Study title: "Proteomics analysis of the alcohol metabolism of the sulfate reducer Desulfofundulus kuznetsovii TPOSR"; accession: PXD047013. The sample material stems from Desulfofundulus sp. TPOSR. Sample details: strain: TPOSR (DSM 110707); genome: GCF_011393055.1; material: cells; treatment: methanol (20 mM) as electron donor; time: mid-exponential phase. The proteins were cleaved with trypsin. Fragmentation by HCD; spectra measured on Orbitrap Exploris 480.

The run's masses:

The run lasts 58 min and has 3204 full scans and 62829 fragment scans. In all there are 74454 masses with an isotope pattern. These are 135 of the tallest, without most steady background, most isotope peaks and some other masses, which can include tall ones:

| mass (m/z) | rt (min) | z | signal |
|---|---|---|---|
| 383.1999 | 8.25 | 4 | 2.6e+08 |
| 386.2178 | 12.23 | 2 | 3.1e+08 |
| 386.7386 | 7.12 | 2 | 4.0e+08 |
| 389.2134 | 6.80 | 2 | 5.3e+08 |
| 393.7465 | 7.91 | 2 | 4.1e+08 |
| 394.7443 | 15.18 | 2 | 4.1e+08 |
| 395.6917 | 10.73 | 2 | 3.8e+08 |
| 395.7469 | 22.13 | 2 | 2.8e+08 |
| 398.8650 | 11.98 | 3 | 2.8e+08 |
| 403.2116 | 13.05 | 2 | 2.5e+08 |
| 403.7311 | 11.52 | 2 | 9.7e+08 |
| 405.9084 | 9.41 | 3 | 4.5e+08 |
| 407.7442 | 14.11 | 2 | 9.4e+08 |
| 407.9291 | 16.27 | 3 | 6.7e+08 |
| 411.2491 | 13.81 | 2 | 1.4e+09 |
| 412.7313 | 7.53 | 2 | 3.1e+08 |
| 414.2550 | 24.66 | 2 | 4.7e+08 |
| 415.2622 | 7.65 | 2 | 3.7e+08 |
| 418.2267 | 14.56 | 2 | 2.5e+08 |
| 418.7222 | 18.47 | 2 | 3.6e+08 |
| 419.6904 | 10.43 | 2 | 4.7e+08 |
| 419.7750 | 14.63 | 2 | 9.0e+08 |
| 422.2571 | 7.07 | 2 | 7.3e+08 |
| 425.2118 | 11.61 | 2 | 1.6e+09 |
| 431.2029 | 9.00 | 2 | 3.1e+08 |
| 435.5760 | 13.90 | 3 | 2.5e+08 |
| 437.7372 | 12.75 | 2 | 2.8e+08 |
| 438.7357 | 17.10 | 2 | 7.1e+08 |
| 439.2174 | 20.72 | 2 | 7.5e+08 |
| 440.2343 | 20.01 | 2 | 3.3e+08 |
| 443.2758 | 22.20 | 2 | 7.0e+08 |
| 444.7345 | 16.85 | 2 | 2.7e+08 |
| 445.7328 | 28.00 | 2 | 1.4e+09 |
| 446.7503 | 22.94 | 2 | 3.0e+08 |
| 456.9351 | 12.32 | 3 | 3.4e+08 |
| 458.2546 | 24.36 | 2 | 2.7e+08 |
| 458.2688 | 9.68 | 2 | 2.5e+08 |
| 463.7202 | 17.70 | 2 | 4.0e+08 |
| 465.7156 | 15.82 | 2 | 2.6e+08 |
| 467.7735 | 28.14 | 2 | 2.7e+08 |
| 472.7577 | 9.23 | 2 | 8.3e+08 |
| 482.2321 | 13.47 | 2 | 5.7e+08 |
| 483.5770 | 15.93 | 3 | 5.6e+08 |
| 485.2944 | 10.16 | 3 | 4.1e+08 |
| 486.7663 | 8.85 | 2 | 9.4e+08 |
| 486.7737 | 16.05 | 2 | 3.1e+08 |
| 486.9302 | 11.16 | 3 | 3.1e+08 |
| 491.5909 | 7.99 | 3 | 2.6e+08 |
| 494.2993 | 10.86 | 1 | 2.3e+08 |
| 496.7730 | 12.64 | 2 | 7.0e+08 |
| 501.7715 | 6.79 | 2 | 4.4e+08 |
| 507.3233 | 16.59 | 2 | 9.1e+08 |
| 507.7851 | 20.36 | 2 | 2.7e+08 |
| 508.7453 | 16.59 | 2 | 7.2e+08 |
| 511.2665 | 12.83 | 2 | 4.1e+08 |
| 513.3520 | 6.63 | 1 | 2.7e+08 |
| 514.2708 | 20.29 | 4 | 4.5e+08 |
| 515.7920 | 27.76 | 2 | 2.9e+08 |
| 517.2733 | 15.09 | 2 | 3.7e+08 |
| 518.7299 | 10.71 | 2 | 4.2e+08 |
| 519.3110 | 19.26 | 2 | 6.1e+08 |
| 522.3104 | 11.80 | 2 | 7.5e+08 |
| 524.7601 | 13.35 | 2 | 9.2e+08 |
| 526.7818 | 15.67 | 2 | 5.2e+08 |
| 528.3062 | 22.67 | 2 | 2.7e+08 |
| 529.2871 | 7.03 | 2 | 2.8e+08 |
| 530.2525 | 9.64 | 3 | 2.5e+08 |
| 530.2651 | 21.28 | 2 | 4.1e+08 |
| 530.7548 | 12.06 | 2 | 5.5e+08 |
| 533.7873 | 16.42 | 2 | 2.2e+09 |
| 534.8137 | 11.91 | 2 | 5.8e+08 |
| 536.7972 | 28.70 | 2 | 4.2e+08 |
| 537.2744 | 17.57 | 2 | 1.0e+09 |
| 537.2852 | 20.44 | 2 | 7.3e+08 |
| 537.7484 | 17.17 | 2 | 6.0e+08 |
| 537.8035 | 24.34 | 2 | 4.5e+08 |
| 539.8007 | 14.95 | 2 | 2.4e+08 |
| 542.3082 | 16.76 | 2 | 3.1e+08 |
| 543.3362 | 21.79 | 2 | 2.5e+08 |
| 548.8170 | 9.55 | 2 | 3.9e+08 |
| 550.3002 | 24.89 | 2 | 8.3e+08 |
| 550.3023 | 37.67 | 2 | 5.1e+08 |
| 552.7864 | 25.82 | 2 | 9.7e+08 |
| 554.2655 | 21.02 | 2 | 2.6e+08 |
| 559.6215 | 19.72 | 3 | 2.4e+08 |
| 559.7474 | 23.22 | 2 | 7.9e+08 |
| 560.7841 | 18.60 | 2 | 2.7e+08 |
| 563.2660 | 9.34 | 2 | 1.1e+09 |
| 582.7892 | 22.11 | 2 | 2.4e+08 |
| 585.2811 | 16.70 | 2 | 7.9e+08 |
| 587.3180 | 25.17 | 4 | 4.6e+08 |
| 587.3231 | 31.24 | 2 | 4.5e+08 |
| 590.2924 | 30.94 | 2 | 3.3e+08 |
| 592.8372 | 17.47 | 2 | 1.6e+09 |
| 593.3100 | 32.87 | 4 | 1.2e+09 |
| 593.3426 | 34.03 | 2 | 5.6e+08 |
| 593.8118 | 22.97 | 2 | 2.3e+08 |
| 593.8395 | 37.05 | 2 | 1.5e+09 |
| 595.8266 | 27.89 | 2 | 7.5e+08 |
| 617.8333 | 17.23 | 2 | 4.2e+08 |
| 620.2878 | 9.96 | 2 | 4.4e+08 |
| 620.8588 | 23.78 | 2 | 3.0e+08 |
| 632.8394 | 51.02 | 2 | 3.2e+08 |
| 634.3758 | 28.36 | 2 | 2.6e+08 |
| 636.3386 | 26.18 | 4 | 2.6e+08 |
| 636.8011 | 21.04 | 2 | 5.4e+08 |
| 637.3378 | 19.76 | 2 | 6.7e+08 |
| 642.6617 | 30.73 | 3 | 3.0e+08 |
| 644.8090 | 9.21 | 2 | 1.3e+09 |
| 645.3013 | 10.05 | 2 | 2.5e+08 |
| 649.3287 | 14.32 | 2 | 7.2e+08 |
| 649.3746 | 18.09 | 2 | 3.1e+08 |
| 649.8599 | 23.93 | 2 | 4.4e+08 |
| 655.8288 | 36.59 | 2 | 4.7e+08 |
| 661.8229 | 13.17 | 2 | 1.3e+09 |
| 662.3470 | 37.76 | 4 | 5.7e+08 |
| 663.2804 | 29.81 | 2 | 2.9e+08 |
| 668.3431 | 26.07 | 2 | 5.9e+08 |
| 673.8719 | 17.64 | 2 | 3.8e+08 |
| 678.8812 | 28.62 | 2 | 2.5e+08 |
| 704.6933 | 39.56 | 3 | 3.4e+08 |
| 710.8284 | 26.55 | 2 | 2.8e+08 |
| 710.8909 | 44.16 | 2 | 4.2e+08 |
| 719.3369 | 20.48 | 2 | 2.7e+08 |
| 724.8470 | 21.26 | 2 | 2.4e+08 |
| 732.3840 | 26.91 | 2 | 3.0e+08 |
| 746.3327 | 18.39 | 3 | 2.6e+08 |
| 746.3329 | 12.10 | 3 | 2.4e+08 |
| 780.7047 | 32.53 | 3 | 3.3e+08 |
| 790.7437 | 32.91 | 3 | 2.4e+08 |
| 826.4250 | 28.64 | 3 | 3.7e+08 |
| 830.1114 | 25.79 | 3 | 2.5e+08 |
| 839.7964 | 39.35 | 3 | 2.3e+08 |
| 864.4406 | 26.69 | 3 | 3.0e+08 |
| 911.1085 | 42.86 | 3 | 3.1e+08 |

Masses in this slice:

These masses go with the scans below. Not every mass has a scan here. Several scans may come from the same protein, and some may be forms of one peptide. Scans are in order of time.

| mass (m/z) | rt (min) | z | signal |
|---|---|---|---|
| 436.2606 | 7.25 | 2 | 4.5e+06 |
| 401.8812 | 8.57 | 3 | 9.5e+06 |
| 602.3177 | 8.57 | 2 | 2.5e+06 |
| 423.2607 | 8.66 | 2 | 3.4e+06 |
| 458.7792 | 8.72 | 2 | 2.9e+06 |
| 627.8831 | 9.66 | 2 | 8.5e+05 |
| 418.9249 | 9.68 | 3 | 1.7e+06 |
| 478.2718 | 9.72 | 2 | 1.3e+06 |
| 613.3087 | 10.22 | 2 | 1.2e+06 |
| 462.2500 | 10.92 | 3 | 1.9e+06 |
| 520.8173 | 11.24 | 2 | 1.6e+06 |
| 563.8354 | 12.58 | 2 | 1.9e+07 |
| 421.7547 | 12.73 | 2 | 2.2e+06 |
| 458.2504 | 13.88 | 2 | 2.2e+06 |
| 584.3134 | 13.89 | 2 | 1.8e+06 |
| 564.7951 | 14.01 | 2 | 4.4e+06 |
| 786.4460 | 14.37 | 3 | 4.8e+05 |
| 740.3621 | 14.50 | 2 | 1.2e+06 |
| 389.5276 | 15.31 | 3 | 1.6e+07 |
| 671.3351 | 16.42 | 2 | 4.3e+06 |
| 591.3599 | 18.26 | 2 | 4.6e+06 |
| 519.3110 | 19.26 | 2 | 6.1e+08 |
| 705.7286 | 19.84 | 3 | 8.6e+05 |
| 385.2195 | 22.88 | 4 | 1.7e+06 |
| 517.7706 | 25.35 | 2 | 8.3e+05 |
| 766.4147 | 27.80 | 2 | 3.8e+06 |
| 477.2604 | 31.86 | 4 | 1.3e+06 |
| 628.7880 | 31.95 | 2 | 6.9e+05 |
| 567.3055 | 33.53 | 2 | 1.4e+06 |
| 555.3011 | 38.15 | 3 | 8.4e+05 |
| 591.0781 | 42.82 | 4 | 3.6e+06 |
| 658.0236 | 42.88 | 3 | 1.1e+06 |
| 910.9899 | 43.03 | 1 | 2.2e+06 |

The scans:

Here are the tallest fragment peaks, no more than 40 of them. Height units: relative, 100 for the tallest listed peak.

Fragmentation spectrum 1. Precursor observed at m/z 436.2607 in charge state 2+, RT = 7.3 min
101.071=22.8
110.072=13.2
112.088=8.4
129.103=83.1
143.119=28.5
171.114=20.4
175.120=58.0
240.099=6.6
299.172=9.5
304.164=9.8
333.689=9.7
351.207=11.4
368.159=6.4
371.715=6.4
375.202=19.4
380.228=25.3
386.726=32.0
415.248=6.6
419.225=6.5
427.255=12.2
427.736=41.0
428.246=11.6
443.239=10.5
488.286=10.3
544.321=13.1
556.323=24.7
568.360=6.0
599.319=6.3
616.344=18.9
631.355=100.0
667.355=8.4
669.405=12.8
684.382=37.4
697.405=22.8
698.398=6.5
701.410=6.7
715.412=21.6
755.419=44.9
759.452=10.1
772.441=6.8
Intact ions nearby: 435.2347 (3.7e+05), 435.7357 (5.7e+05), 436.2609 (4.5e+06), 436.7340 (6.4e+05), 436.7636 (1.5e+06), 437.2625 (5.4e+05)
Fragment annotation: 175.120 [y1 +R], 304.164 [y2 +E], 701.410 [y5 +QLR], 351.207 [y5++], 772.441 [y6 +A], 386.726 [y6++], 171.114 [b2 +VA], 299.172 [b3 +Q], 568.360 [b5 +LR], 697.405 [b6 +E], 443.239 [y3-NH3], 556.323 [y4-NH3], 684.382 [y5-NH3], 755.419 [y6-NH3], 143.119 [a2], 669.405 [a6], 427.255 [precursor-H2O++], 101.071 [Q immonium], 112.088 [R-NH3 immonium]
Best hit: VAQLRER
Confidence: 0.98

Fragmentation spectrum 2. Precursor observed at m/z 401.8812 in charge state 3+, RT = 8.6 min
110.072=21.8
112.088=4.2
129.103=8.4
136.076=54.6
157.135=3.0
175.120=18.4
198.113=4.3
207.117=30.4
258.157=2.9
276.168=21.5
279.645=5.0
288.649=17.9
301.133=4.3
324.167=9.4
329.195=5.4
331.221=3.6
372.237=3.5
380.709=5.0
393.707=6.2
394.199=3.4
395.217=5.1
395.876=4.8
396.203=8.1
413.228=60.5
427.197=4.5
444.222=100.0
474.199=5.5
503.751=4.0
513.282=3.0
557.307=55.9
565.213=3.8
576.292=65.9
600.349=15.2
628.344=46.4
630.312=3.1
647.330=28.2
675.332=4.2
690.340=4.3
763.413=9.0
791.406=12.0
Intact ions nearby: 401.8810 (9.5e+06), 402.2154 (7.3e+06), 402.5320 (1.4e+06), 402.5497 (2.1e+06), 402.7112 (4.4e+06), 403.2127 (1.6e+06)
Fragment annotation: 175.120 [y1 +R], 276.168 [y2 +T], 413.228 [y3 +H], 207.117 [y3++], 576.292 [y4 +Y], 288.649 [y4++], 647.330 [y5 +A], 324.167 [y5++], 380.709 [y6++ +L], 258.157 [b2 +RT], 329.195 [b3 +A], 444.222 [b4 +D], 557.307 [b5 +L], 628.344 [b6 +A], 791.406 [b7 +Y], 396.203 [b7++], 395.217 [y3-H2O], 198.113 [y3-H2O++], 279.645 [y4-H2O++], 427.197 [b4-NH3], 600.349 [a6], 763.413 [a7], 395.876 [precursor-H2O+++], 301.133 [int. YH], 110.072 [H immonium], 112.088 [R-NH3 immonium], 136.076 [Y immonium]
Best hit: RTADLAYHTR
Confidence: 0.99

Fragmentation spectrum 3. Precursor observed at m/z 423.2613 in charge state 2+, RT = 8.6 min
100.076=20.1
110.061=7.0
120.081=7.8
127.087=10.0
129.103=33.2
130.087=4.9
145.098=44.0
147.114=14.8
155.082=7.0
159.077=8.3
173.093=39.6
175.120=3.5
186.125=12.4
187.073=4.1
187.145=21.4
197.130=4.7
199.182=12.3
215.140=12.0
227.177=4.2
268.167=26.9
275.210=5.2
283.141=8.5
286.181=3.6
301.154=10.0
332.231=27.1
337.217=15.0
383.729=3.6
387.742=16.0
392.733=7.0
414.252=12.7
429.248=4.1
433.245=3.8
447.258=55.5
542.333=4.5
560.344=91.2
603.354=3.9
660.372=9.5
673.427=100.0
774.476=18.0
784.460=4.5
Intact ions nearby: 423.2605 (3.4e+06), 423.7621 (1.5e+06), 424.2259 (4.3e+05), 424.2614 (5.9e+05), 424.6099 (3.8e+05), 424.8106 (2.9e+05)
Fragment annotation: 147.114 [y1 +K], 275.210 [y2 +K], 332.231 [y3 +G], 447.258 [y4 +D], 560.344 [y5 +I], 673.427 [y6 +L], 337.217 [y6++], 774.476 [y7 +T], 387.742 [y7++], 173.093 [b2 +AT], 286.181 [b3 +L], 129.103 [y1-H2O], 130.087 [y1-NH3], 429.248 [y4-H2O], 542.333 [y5-H2O], 155.082 [b2-H2O], 268.167 [b3-H2O], 145.098 [a2], 414.252 [precursor-H2O++], 186.125 [int. GK], 187.145 [int. TL-CO], 197.130 [int. TL-H2O], 199.182 [int. LI-CO], 215.140 [int. TL], 227.177 [int. LI], 301.154 [int. DGK]
Best hit: ATLIDGKK
Confidence: 0.99

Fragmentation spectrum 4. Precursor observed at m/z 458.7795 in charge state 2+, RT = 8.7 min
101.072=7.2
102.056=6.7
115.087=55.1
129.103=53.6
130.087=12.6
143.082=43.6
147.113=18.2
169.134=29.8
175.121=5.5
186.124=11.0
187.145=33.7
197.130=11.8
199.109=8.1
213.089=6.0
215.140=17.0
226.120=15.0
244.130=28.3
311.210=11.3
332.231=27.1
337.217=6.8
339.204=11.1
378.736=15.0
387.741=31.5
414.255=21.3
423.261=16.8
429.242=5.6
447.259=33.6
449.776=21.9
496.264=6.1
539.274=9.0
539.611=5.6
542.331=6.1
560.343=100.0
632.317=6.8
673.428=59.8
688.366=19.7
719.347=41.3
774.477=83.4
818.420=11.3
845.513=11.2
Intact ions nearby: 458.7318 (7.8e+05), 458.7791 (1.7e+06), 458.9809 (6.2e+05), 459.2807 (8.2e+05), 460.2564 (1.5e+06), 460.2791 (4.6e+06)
Relative to scan 3, the neutral mass is about 71.04 Da heavier. Shared peaks include that scan's y1, y3, y4, y5, y6, y6++, y7 and y7++. Shifted by that mass: that scan's b2 to 244.130 (b3 here).
Fragment annotation: 147.113 [y1 +K], 332.231 [y3 +GK], 447.259 [y4 +D], 560.343 [y5 +I], 673.428 [y6 +L], 337.217 [y6++], 774.477 [y7 +T], 387.741 [y7++], 845.513 [y8 +A], 423.261 [y8++], 143.082 [b2 +AA], 244.130 [b3 +T], 129.103 [y1-H2O], 130.087 [y1-NH3], 542.331 [y5-H2O], 378.736 [y7-H2O++], 414.255 [y8-H2O++], 226.120 [b3-H2O], 339.204 [b4-H2O], 115.087 [a2], 449.776 [precursor-H2O++], 186.124 [int. GK], 187.145 [int. TL-CO], 197.130 [int. TL-H2O], 215.140 [int. TL]
Best hit: AATLIDGKK
Confidence: 0.99

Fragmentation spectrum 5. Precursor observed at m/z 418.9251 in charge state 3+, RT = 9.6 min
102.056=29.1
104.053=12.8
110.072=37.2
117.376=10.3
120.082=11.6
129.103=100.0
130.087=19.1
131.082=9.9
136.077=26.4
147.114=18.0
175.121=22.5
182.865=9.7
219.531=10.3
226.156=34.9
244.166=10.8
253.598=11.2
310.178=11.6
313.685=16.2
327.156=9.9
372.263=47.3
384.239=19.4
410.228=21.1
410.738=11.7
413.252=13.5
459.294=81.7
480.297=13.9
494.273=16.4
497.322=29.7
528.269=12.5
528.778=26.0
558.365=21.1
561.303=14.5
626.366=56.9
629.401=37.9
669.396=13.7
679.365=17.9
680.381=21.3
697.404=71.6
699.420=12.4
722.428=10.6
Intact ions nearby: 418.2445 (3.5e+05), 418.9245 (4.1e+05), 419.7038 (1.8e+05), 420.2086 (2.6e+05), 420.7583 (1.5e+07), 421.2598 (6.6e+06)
Fragment annotation: 147.114 [y1 +K], 372.263 [y3 +PK], 459.294 [y4 +S], 558.365 [y5 +V], 629.401 [y6 +A], 384.239 [b3 +QRV], 497.322 [b4 +L], 626.366 [b5 +E], 313.685 [b5++], 697.404 [b6 +A], 129.103 [y1-H2O], 130.087 [y1-NH3], 480.297 [b4-NH3], 680.381 [b6-NH3], 413.252 [precursor-NH3+++], 226.156 [int. PK], 102.056 [E immonium]
Best hit: QRVLEAVSPKK
Confidence: 0.99

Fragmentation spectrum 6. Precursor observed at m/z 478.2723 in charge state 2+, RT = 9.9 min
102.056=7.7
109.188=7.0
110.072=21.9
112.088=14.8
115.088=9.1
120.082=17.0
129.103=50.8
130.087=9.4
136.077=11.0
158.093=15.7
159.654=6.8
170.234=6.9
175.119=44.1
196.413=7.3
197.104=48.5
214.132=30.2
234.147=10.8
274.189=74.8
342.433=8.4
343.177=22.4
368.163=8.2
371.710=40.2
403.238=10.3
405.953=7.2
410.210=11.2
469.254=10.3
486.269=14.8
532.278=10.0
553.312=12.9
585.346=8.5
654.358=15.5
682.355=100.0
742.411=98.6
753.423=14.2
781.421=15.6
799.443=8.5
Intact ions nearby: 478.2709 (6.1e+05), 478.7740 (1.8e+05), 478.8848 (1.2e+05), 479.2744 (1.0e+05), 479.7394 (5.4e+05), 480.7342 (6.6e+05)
Fragment annotation: 175.119 [y1 +R], 274.189 [y2 +V], 403.238 [y3 +E], 532.278 [y4 +E], 742.411 [y6 +PL], 371.710 [y6++], 214.132 [b2 +GR], 553.312 [b5 +PLE], 682.355 [b6 +E], 781.421 [b7 +V], 158.093 [y1-NH3], 197.104 [b2-NH3], 654.358 [a6], 753.423 [a7], 102.056 [E immonium], 112.088 [R-NH3 immonium]
Best hit: GRPLEEVR
Confidence: 0.99

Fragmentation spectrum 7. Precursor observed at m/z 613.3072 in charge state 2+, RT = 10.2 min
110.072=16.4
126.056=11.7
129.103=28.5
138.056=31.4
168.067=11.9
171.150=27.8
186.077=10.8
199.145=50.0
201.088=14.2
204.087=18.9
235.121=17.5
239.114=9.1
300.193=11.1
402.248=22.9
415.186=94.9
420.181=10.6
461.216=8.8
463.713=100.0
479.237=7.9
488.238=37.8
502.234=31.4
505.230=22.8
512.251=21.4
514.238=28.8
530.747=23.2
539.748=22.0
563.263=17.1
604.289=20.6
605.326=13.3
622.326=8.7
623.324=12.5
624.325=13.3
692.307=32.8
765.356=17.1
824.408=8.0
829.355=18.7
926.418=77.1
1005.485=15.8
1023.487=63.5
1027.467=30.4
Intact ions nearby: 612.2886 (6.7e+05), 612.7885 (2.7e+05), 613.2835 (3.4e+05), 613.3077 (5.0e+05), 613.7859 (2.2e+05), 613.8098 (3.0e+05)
Fragment annotation: 563.263 [y5], 692.307 [y6 +E], 415.186 [y7++ +H], 926.418 [y8 +P], 463.713 [y8++], 1027.467 [y9 +T], 514.238 [y9++], 199.145 [b2 +VV], 300.193 [b3 +T], 505.230 [y9-H2O++], 171.150 [a2], 235.121 [int. PH], 110.072 [H immonium]
Best hit: VVTPHEGEMAR
Confidence: 0.99

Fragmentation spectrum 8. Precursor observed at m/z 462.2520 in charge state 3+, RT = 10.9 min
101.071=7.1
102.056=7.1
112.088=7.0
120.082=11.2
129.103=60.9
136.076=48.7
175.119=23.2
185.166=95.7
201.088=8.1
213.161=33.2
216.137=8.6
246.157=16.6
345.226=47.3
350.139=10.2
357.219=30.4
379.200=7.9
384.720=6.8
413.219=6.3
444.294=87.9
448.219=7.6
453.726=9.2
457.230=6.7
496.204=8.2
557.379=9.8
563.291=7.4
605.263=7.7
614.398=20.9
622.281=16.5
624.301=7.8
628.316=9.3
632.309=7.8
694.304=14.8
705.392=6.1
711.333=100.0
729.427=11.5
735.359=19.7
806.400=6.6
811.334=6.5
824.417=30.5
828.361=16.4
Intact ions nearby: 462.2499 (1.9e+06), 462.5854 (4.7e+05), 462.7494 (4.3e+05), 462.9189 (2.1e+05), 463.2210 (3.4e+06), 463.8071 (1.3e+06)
Fragment annotation: 175.119 [y1 +R], 246.157 [y2 +A], 345.226 [y3 +V], 444.294 [y4 +V], 557.379 [y5 +L], 614.398 [y6 +G], 729.427 [y7 +D], 828.361 [b10], 384.720 [y8-H2O++], 811.334 [b10-NH3], 101.071 [a2], 112.088 [R-NH3 immonium]
Best hit: AGKGNNGGDGLVVAR
Confidence: 0.99

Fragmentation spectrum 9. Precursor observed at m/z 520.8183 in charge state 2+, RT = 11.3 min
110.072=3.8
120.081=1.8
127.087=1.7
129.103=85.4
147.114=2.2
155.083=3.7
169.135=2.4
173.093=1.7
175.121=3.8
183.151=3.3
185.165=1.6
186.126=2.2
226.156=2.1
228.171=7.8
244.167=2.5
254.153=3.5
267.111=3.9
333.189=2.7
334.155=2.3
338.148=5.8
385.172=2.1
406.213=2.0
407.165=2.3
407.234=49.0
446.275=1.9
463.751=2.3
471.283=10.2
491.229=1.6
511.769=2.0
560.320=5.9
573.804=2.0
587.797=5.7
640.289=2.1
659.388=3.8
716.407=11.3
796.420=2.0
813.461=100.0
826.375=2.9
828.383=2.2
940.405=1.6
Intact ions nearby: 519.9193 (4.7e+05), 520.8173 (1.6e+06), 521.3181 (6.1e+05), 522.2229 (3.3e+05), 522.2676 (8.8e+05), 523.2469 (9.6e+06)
Fragment annotation: 175.121 [y1 +R], 333.189 [y3 +GT], 446.275 [y4 +L], 560.320 [y5 +N], 659.388 [y6 +V], 716.407 [y7 +G], 813.461 [y8 +P], 407.234 [y8++], 471.283 [y9++ +K], 228.171 [b2 +VK], 127.087 [int. PG-CO], 155.083 [int. PG], 226.156 [int. KP], 254.153 [int. PGV]
Best hit: VKPGVNLGTR
Confidence: 0.99

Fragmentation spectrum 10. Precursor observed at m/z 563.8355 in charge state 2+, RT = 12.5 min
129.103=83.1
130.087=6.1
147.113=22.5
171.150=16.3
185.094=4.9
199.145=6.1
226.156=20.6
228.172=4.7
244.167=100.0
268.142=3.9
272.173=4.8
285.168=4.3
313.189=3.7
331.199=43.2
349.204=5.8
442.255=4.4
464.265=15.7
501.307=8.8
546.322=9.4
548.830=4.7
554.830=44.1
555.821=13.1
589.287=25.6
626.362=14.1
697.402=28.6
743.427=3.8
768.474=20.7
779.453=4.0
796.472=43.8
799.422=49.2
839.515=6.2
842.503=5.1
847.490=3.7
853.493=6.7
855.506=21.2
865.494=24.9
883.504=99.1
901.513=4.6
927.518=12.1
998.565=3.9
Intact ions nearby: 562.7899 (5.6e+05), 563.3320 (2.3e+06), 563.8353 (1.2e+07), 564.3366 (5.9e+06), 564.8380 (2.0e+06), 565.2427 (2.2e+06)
Against scan 5, this peptide measures about 128.10 Da lighter. The peaks in common include scan 5's b5, b6 and y1. Shifted by that mass: that scan's y3 to 244.167 (y2 here), y4 to 331.199 (y3 here), y6 to 501.307 (y5 here).
Fragment annotation: 147.113 [y1 +K], 244.167 [y2 +P], 331.199 [y3 +S], 501.307 [y5 +AV], 743.427 [y7 +LE], 842.503 [y8 +V], 285.168 [b2 +QR], 626.362 [b5 +VLE], 697.402 [b6 +A], 349.204 [b6++], 796.472 [b7 +V], 883.504 [b8 +S], 442.255 [b8++], 129.103 [y1-H2O], 130.087 [y1-NH3], 226.156 [y2-H2O], 313.189 [y3-H2O], 268.142 [b2-NH3], 865.494 [b8-H2O], 768.474 [a7], 855.506 [a8], 554.830 [precursor-H2O++], 185.094 [int. SP]
Best hit: QRVLEAVSPK
Confidence: 0.99

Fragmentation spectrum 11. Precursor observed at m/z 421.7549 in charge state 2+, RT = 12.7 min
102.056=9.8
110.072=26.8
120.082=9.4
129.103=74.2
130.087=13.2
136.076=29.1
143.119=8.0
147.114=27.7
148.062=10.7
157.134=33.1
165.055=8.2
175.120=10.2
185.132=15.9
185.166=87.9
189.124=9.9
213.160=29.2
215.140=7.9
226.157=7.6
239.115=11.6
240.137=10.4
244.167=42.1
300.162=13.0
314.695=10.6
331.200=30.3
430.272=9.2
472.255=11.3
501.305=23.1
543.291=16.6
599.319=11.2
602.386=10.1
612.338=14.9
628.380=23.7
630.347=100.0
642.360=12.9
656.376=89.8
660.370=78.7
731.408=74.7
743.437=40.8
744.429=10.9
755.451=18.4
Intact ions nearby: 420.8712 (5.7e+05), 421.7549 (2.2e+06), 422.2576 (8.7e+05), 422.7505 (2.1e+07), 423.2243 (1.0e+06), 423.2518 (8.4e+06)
Compared with scan 10, the neutral mass is about 284.16 Da lighter. Recurring here: scan 10's y1, y2, y3, y5 and y7.
Fragment annotation: 147.114 [y1 +K], 244.167 [y2 +P], 331.200 [y3 +S], 430.272 [y4 +V], 501.305 [y5 +A], 630.347 [y6 +E], 743.437 [y7 +L], 213.160 [b2 +VL], 129.103 [y1-H2O], 130.087 [y1-NH3], 226.157 [y2-H2O], 612.338 [y6-H2O], 185.166 [a2], 102.056 [E immonium]
Best hit: VLEAVSPK
Confidence: 0.99

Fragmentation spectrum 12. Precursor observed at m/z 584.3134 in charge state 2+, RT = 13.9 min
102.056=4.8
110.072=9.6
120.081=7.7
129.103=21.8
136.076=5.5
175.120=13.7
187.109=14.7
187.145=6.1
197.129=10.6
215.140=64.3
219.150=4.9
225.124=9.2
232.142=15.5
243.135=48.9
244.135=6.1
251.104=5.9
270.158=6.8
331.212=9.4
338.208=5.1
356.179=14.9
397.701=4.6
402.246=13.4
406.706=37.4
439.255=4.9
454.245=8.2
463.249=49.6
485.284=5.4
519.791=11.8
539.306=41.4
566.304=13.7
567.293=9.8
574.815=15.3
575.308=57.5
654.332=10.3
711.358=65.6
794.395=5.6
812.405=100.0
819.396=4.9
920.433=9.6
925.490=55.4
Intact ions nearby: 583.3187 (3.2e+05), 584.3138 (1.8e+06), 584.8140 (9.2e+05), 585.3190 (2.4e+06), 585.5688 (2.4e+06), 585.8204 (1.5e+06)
Fragment annotation: 175.120 [y1 +R], 232.142 [y2 +G], 331.212 [y3 +V], 402.246 [y4 +A], 539.306 [y5 +H], 270.158 [y5++], 654.332 [y6 +D], 711.358 [y7 +G], 356.179 [y7++], 812.405 [y8 +T], 406.706 [y8++], 925.490 [y9 +L], 463.249 [y9++], 519.791 [y10++ +L], 243.135 [b2 +EL], 794.395 [y8-H2O], 397.701 [y8-H2O++], 454.245 [y9-H2O++], 225.124 [b2-H2O], 338.208 [b3-H2O], 439.255 [b4-H2O], 819.396 [b8-H2O], 102.056 [a1], 215.140 [a2], 575.308 [precursor-H2O++], 110.072 [H immonium]
Best hit: ELLTGDHAVGR
Confidence: 0.99

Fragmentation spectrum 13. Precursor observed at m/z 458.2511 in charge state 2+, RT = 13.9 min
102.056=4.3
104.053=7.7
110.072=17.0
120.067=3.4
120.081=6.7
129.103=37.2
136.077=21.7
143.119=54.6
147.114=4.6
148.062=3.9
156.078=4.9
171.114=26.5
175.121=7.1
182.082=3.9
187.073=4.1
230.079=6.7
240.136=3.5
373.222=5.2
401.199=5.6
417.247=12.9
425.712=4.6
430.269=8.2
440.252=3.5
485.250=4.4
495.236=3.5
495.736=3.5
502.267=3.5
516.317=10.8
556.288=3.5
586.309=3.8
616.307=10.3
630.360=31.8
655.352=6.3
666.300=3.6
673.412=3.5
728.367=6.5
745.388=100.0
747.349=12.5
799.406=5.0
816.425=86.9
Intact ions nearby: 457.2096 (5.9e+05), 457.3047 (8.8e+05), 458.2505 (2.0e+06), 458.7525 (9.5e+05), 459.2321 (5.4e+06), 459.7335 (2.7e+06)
Fragment annotation: 148.062 [y1 +E], 417.247 [y3 +RI], 516.317 [y4 +V], 630.360 [y5 +N], 745.388 [y6 +D], 816.425 [y7 +A], 171.114 [b2 +VA], 655.352 [b6], 728.367 [y6-NH3], 799.406 [y7-NH3], 143.119 [a2], 187.073 [int. AD], 230.079 [int. DN], 485.250 [int. DNVR], 102.056 [E immonium]
Best hit: VADNVRIE
Confidence: 0.99

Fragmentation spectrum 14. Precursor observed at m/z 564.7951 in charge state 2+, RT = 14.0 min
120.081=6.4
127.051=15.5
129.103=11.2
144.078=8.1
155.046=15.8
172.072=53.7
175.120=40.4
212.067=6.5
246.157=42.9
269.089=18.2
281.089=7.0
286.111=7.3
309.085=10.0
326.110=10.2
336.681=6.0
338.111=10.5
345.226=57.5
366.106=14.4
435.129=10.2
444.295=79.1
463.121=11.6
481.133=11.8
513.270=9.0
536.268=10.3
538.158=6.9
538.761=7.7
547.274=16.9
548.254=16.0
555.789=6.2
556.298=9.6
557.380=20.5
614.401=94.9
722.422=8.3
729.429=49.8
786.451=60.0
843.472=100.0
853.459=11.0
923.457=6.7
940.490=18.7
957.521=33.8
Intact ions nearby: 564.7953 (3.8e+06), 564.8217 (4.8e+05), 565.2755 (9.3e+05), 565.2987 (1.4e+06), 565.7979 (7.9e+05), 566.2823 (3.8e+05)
Against scan 8, the neutral mass is about 256.16 Da lighter. The peaks in common include scan 8's y1, y2, y3, y4, y5, y6 and y7.
Fragment annotation: 175.120 [y1 +R], 246.157 [y2 +A], 345.226 [y3 +V], 444.295 [y4 +V], 557.380 [y5 +L], 614.401 [y6 +G], 729.429 [y7 +D], 786.451 [y8 +G], 843.472 [y9 +G], 957.521 [y10 +N], 172.072 [b2 +GN], 940.490 [y10-NH3], 155.046 [b2-NH3], 269.089 [b3-NH3], 326.110 [b4-NH3], 144.078 [a2], 555.789 [precursor-H2O++]
Best hit: GNNGGDGLVVAR
Confidence: 0.99

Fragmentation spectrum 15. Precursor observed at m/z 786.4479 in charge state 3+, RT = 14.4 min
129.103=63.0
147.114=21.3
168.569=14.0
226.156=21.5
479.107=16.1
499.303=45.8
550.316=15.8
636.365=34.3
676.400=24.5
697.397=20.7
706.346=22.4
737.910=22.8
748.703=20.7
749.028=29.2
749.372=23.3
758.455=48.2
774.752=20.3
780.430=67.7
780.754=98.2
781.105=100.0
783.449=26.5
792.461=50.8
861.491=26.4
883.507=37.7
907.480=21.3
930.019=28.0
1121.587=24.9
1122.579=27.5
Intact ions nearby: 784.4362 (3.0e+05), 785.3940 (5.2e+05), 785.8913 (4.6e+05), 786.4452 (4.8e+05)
Fragment annotation: 499.303 [y4], 636.365 [y5 +H], 792.461 [y7 +GV], 907.480 [y8 +D], 1121.587 [y10 +DV], 737.910 [y13++ +PKK], 697.397 [b6], 883.507 [b8 +VS], 676.400 [b12++], 783.449 [b14++ +VD], 861.491 [b16++ +GV], 930.019 [b17++ +H], 780.430 [precursor-H2O+++], 780.754 [precursor-NH3+++], 226.156 [int. PK]
Best hit: QRVLEAVSPKKDVDGVHPINR
Confidence: 0.90

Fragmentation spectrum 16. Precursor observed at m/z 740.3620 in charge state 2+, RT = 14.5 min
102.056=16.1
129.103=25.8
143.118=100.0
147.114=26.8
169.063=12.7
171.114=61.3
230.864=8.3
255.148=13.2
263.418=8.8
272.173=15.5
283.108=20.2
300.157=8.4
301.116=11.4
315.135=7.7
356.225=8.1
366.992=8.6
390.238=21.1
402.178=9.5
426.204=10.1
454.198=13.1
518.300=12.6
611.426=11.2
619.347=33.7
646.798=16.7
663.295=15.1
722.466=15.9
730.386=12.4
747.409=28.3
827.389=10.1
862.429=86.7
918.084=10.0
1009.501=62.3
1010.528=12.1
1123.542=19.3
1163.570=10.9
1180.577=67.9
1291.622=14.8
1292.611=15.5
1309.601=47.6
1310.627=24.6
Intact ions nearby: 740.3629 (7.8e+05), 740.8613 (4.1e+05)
Fragment annotation: 147.114 [y1 +K], 390.238 [y4 +SGV], 518.300 [y5 +Q], 619.347 [y6 +T], 747.409 [y7 +Q], 862.429 [y8 +D], 1009.501 [y9 +F], 1123.542 [y10 +N], 1180.577 [y11 +G], 1309.601 [y12 +E], 171.114 [b2 +AV], 300.157 [b3 +E], 129.103 [y1-H2O], 730.386 [y7-NH3], 1291.622 [y12-H2O], 646.798 [y12-NH3++], 454.198 [b5-NH3], 143.118 [a2], 283.108 [int. EGN-H2O], 301.116 [int. EGN], 102.056 [E immonium]
Best hit: AVEGNFDQTQSGVK
Confidence: 0.99

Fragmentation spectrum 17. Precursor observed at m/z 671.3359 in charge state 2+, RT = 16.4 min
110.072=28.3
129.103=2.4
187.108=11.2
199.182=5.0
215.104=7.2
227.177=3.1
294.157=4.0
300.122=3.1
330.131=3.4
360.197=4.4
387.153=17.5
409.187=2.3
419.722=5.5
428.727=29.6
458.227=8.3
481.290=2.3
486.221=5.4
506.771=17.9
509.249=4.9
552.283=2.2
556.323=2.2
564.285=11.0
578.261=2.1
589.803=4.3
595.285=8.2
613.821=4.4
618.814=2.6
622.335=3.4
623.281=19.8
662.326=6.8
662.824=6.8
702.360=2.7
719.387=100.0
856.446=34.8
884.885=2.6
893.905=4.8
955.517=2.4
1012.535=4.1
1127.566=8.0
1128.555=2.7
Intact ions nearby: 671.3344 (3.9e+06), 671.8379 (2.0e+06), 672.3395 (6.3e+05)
Fragment annotation: 509.249 [y4], 622.335 [y5 +I], 719.387 [y6 +P], 360.197 [y6++], 856.446 [y7 +H], 428.727 [y7++], 955.517 [y8 +V], 1012.535 [y9 +G], 506.771 [y9++], 1127.566 [y10 +D], 564.285 [y10++], 613.821 [y11++ +V], 215.104 [b2 +DV], 330.131 [b3 +D], 387.153 [b4 +G], 486.221 [b5 +V], 623.281 [b6 +H], 552.283 [b10++], 702.360 [y6-NH3], 187.108 [a2], 458.227 [a5], 595.285 [a6], 662.326 [precursor-H2O++], 662.824 [precursor-NH3++], 294.157 [int. GVH], 409.187 [int. DGVH], 481.290 [int. PINR], 110.072 [H immonium]
Best hit: DVDGVHPINRGY
Confidence: 0.99

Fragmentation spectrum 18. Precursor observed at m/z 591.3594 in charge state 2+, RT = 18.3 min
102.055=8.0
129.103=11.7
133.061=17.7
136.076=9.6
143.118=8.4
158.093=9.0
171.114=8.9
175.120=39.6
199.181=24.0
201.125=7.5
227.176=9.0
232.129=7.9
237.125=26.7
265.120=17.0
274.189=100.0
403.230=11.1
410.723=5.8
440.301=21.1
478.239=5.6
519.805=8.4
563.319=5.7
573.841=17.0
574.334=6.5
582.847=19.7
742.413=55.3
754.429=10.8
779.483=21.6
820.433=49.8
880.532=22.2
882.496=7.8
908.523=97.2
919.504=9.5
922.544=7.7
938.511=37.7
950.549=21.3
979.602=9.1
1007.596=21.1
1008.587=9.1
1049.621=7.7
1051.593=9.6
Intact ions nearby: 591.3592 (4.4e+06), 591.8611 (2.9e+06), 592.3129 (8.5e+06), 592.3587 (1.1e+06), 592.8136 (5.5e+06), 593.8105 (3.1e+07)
Against scan 6, this peptide measures about 226.17 Da heavier. The peaks in common include scan 6's y1, y2, y3 and y6. Moved by the same mass: that scan's b2 to 440.301 (b4 here), b5 to 779.483 (b7 here), b6 to 908.523 (b8 here), b7 to 1007.596 (b9 here).
Fragment annotation: 175.120 [y1 +R], 274.189 [y2 +V], 403.230 [y3 +E], 742.413 [y6 +PLE], 227.176 [b2 +LL], 440.301 [b4 +GR], 779.483 [b7 +PLE], 908.523 [b8 +E], 1007.596 [b9 +V], 158.093 [y1-NH3], 938.511 [y8-NH3], 1051.593 [y9-NH3], 199.181 [a2], 880.532 [a8], 979.602 [a9], 582.847 [precursor-NH3++], 143.118 [int. LG-CO], 171.114 [int. LG], 102.055 [E immonium]
Best hit: LLGRPLEEVR
Confidence: 0.99

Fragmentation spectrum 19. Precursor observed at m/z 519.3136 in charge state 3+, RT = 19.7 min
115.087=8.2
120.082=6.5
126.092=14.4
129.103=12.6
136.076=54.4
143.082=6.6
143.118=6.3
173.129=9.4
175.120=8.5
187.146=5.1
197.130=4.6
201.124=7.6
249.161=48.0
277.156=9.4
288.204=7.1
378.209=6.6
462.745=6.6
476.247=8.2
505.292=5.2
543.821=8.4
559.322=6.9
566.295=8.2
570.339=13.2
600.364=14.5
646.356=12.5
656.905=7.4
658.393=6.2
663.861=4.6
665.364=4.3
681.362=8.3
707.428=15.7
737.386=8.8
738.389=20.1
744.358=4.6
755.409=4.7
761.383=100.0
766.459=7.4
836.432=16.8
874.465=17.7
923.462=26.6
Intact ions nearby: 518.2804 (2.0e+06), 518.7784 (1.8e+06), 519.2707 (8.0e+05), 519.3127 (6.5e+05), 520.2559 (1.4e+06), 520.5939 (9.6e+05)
Against scan 4, the neutral mass is about 639.37 Da heavier. The peaks in common include that scan's b2. Moved by the same mass, divided by the ion's charge: that scan's y6++ to 656.905 (y12++ here), y7++ to 707.428 (y13++ here).
Fragment annotation: 175.120 [y1 +R], 288.204 [y2 +I], 559.322 [y5 +AAE], 658.393 [y6 +V], 543.821 [y10++], 600.364 [y11++ +I], 656.905 [y12++ +L], 707.428 [y13++ +T], 143.082 [b2 +AA], 115.087 [a2]
Best hit: AATLIDGKKVAAEIR
Confidence: 0.99

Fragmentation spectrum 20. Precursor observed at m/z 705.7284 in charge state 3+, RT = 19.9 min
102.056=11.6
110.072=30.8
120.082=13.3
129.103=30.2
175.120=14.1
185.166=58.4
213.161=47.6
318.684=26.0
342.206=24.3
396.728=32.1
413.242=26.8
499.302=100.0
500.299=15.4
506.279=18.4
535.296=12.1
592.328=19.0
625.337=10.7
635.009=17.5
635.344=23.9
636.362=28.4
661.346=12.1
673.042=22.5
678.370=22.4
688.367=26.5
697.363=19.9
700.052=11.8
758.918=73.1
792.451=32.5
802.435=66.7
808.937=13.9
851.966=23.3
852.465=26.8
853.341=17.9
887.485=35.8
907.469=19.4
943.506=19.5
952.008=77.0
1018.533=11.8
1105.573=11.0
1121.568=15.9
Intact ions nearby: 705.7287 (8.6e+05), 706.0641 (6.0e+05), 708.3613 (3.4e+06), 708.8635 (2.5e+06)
Relative to scan 15, this peptide measures about 242.16 Da lighter. Shared peaks include scan 15's y4, y5, y7, y8 and y10. Shifted by that mass, divided by the ion's charge: scan 15's b17++ to 808.937 (b15++ here).
Fragment annotation: 175.120 [y1 +R], 499.302 [y4 +PIN], 636.362 [y5 +H], 318.684 [y5++], 792.451 [y7 +GV], 396.728 [y7++], 907.469 [y8 +D], 1121.568 [y10 +DV], 625.337 [y11++ +K], 758.918 [y13++ +PK[Acetyl]], 802.435 [y14++ +S], 851.966 [y15++ +V], 887.485 [y16++ +A], 952.008 [y17++ +E], 635.009 [y17+++], 213.161 [b2 +VL], 342.206 [b3 +E], 413.242 [b4 +A], 808.937 [b15++], 943.506 [y17-NH3++], 185.166 [a2], 700.052 [precursor-NH3+++], 102.056 [E immonium], 110.072 [H immonium], 635.344 [y17+++ M+1], 852.465 [y15++ M+1]
Best hit: VLEAVSPK[Acetyl]KDVDGVHPINR
Confidence: 0.95

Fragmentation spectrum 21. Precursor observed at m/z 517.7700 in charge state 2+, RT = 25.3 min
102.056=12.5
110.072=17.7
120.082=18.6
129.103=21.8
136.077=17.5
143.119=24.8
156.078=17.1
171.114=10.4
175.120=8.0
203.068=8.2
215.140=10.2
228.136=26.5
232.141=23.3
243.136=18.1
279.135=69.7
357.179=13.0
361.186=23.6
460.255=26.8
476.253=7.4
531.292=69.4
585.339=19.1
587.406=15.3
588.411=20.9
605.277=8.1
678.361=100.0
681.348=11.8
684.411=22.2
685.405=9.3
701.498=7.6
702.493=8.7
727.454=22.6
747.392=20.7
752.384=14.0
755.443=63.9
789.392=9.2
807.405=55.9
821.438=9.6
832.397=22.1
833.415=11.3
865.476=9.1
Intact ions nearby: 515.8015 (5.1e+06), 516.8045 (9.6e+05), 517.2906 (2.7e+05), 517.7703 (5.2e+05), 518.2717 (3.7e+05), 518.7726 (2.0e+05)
Fragment annotation: 175.120 [y1 +R], 232.141 [y2 +G], 361.186 [y3 +E], 460.255 [y4 +V], 531.292 [y5 +A], 678.361 [y6 +F], 807.405 [y7 +E], 228.136 [b3 +GGL], 357.179 [b4 +E], 789.392 [y7-H2O], 143.119 [int. GL-CO], 171.114 [int. GL], 215.140 [int. LE-CO], 243.136 [int. LE], 102.056 [E immonium], 120.082 [F immonium]
Best hit: GGLEFAVEGR
Confidence: 0.99

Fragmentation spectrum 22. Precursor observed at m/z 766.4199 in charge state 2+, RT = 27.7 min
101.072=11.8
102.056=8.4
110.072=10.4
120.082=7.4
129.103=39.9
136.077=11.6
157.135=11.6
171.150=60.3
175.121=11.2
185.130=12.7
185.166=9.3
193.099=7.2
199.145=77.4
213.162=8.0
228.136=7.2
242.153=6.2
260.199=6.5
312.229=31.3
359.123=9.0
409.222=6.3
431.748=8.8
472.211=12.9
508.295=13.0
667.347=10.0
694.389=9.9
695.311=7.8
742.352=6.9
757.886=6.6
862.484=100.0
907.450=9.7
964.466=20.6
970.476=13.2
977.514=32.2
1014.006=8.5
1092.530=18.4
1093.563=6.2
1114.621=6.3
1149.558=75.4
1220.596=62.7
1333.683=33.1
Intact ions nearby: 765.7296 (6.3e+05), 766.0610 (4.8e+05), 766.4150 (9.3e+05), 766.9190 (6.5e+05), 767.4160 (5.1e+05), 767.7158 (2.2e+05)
Fragment annotation: 175.121 [y1 +R], 409.222 [y3 +YA], 508.295 [y4 +V], 694.389 [y6 +SV], 862.484 [y8 +PA], 431.748 [y8++], 977.514 [y9 +D], 1092.530 [y10 +D], 1149.558 [y11 +G], 1220.596 [y12 +A], 1333.683 [y13 +L], 667.347 [y13++], 199.145 [b2 +VV], 312.229 [b3 +L], 907.450 [b10-H2O], 171.150 [a2], 157.135 [int. LA-CO], 185.130 [int. LA], 185.166 [int. VL-CO], 213.162 [int. VL], 242.153 [int. LAG], 359.123 [int. AGDD], 136.077 [Y immonium]
Best hit: VVLAGDDPASVVYAR
Confidence: 0.90

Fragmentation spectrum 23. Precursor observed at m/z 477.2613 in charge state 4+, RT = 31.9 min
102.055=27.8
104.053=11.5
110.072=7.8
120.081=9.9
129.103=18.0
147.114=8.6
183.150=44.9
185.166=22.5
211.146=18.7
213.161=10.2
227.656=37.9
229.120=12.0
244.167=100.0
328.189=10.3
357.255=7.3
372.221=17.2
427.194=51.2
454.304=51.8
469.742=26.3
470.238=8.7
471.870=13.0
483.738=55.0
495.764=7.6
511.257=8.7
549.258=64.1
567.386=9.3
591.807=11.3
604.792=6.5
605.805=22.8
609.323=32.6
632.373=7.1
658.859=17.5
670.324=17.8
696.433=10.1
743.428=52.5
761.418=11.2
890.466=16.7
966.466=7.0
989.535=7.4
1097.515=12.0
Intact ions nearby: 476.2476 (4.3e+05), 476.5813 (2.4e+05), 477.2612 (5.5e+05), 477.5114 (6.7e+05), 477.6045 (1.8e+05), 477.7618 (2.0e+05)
Fragment annotation: 147.114 [y1 +K], 244.167 [y2 +P], 357.255 [y3 +L], 454.304 [y4 +P], 227.656 [y4++], 567.386 [y5 +L], 696.433 [y6 +E], 427.194 [b8++], 966.466 [b9 +I], 483.738 [b9++], 1097.515 [b10 +M], 549.258 [b10++], 605.805 [b11++ +I], 670.324 [b12++ +E], 129.103 [y1-H2O], 183.150 [int. LP-CO], 211.146 [int. LP], 102.055 [E immonium], 104.053 [M immonium], 110.072 [H immonium]
Best hit: NKDDSVHGIMIELPLPK
Confidence: 0.99

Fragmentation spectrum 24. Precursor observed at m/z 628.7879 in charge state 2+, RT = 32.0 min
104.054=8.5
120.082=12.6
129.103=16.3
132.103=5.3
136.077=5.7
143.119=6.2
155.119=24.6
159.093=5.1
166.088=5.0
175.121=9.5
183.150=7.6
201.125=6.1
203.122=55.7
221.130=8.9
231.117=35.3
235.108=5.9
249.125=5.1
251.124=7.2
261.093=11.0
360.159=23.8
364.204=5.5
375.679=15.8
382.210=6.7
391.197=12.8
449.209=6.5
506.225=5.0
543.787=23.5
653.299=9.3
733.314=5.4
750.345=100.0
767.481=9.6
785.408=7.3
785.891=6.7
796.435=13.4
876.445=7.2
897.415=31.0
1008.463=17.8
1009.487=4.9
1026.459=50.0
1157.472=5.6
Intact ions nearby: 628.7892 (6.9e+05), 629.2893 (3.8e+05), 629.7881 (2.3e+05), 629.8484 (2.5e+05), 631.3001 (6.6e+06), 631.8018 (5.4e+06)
Fragment annotation: 175.121 [y1 +R], 391.197 [y3 +SE], 506.225 [y4 +D], 653.299 [y5 +F], 750.345 [y6 +P], 375.679 [y6++], 897.415 [y7 +F], 449.209 [y7++], 1026.459 [y8 +E], 1157.472 [y9 +M], 231.117 [b2 +VM], 360.159 [b3 +E], 733.314 [y6-NH3], 1008.463 [y8-H2O], 203.122 [a2], 261.093 [int. ME], 104.054 [M immonium], 120.082 [F immonium]
Best hit: VMEFPFDSER
Confidence: 0.99

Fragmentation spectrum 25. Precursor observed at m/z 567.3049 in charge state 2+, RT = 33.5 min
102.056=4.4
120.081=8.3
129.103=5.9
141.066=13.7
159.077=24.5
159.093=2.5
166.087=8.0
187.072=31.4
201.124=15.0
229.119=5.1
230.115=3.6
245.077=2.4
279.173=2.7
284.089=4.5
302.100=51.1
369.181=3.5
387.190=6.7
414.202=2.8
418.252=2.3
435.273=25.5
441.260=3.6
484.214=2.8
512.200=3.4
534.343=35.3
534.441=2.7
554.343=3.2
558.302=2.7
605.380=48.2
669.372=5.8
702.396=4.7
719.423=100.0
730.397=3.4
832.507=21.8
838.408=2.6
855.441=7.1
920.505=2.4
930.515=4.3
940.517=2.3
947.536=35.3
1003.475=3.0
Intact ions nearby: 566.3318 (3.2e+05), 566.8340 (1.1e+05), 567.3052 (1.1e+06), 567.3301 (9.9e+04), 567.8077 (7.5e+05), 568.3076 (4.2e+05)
Fragment annotation: 166.087 [y1 +F], 279.173 [y2 +L], 435.273 [y3 +R], 534.343 [y4 +V], 605.380 [y5 +A], 719.423 [y6 +N], 832.507 [y7 +L], 947.536 [y8 +D], 187.072 [b2 +GE], 302.100 [b3 +D], 855.441 [b8], 418.252 [y3-NH3], 702.396 [y6-NH3], 930.515 [y8-NH3], 284.089 [b3-H2O], 512.200 [b5-NH3], 838.408 [b8-NH3], 159.077 [a2], 558.302 [precursor-H2O++], 201.124 [int. DL-CO], 229.119 [int. DL], 245.077 [int. ED], 414.202 [int. DLNA], 441.260 [int. NAVR], 102.056 [E immonium], 120.081 [F immonium]
Best hit: GEDLNAVRLF
Confidence: 0.99

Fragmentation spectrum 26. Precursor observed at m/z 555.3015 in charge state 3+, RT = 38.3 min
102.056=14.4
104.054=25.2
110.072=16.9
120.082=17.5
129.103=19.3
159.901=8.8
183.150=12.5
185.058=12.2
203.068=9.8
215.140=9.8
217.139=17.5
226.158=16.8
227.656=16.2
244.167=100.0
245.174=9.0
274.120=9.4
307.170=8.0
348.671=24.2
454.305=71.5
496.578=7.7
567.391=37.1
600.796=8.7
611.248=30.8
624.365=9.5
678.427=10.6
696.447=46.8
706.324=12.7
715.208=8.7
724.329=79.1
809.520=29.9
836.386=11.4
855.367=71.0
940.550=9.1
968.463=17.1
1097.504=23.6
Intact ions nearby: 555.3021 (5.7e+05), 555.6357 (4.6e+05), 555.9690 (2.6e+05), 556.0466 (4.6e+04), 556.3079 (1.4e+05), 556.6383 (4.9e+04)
Against scan 23, this peptide measures about 242.13 Da lighter. The peaks in common include that scan's y2, y4, y4++ and y5. Shifted by that mass: scan 23's b9 to 724.329 (b7 here), b10 to 855.367 (b8 here).
Fragment annotation: 244.167 [y2 +PK], 454.305 [y4 +PL], 227.656 [y4++], 567.391 [y5 +L], 809.520 [y7 +IE], 940.550 [y8 +M], 624.365 [y11++ +HGI], 611.248 [b6], 724.329 [b7 +I], 855.367 [b8 +M], 968.463 [b9 +I], 1097.504 [b10 +E], 129.103 [y1-H2O], 226.158 [y2-H2O], 678.427 [y6-H2O], 706.324 [b7-H2O], 203.068 [a2], 102.056 [E immonium], 104.054 [M immonium], 110.072 [H immonium]
Best hit: DDSVHGIMIELPLPK
Confidence: 0.98

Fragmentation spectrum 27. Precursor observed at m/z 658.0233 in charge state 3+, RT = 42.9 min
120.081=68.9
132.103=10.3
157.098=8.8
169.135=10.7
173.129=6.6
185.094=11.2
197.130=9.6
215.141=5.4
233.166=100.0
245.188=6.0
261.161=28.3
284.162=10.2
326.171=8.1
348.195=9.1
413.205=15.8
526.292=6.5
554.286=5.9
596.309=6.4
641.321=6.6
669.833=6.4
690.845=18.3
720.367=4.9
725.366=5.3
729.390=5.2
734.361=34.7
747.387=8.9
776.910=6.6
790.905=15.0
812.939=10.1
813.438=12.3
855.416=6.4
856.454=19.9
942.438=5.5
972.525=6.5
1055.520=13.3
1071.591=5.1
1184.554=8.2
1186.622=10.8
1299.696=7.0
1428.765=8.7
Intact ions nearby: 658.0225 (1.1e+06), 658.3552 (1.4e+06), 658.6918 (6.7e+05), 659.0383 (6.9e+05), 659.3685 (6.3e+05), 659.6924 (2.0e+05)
Fragment annotation: 132.103 [y1 +L], 245.188 [y2 +I], 729.390 [y6], 972.525 [y8 +DK], 1071.591 [y9 +V], 1186.622 [y10 +D], 1299.696 [y11 +L], 1428.765 [y12 +E], 812.939 [y14++ +PV], 856.454 [y15++ +S], 261.161 [b2 +FI], 348.195 [b3 +S], 790.905 [b14-H2O++], 233.166 [a2], 157.098 [int. SP-CO], 169.135 [int. PV-CO], 185.094 [int. SP], 197.130 [int. PV], 284.162 [int. SPV], 326.171 [int. PVE], 413.205 [int. SPVE], 554.286 [int. PVELD], 120.081 [F immonium], 813.438 [y14++ M+1]
Best hit: FISPVELDVDKHAFEIL
Confidence: 0.98

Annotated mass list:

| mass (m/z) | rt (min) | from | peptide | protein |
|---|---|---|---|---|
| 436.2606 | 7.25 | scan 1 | VAQLRER | folD |
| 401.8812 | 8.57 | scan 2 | RTADLAYHTR | a variant or close relative of folD |
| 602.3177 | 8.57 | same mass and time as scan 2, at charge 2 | RTADLAYHTR | a variant or close relative of folD |
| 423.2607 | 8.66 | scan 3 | ATLIDGKK | folD |
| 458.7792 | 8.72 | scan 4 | AATLIDGKK | folD |
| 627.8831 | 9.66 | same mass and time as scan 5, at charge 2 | QRVLEAVSPKK | folD |
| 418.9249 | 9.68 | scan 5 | QRVLEAVSPKK | folD |
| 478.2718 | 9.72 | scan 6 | GRPLEEVR | nnrD |
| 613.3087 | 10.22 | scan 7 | VVTPHEGEMAR | nnrD |
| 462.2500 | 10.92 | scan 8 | AGKGNNGGDGLVVAR | nnrD |
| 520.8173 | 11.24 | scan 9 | VKPGVNLGTR | deoB |
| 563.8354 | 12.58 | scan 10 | QRVLEAVSPK | folD |
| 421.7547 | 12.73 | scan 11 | VLEAVSPK | folD |
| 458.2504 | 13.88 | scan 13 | VADNVRIE | Preprotein translocase subunit YajC (A0A1M6H7J4) |
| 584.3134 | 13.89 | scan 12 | ELLTGDHAVGR | deoB |
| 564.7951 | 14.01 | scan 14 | GNNGGDGLVVAR | nnrD |
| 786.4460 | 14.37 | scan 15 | QRVLEAVSPKKDVDGVHPINR | folD |
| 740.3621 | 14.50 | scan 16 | AVEGNFDQTQSGVK | Threonine synthase (A0A1M6ALV0) |
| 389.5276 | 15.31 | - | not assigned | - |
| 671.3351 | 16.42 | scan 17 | DVDGVHPINRGY | folD |
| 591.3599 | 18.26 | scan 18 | LLGRPLEEVR | nnrD |
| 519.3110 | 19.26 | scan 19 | AATLIDGKKVAAEIR | folD |
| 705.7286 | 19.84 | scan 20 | VLEAVSPK[Acetyl]KDVDGVHPINR | folD |
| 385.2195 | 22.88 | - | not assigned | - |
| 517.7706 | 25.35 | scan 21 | GGLEFAVEGR | Wadjet protein JetD C-terminal domain-containing protein (A0A1M6INT8) |
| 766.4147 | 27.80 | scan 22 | VVLAGDDPASVVYAR | folD |
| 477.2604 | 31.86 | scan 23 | NKDDSVHGIMIELPLPK | folD |
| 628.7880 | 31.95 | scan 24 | VMEFPFDSER | P-type Ca(2+) transporter (A0A1M6BR43) |
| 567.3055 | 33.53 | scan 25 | GEDLNAVRLF | nnrD |
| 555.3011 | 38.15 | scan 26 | DDSVHGIMIELPLPK | folD |
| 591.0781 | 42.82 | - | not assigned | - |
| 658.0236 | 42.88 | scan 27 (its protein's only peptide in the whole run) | FISPVELDVDKHAFEIL | non-specific serine/threonine protein kinase (A0A1M6EVT3) (rests on one peptide) |
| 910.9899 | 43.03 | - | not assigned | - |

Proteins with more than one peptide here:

- Scans 1, 2, 3, 4, 5, 10, 11, 15, 17, 19, 20, 22, 23 and 26: 14 peptides of Bifunctional protein FolD (folD, A0A1M6I5N1, Desulfofundulus thermosubterraneus) or of its close relatives.
- Scans 6, 7, 8, 14, 18 and 25: 6 peptides of Bifunctional NAD(P)H-hydrate repair enzyme (nnrD, A0A1M6AN88, Desulfofundulus thermosubterraneus). These scans cover residues 55-69, 113-122 and 384-404 of its 519 residues.
- Scans 9 and 12: 2 peptides of Phosphopentomutase (deoB, A0A1M6I8C2, Desulfofundulus thermosubterraneus). These scans cover residues 183-193 and 353-362 of its 393 residues.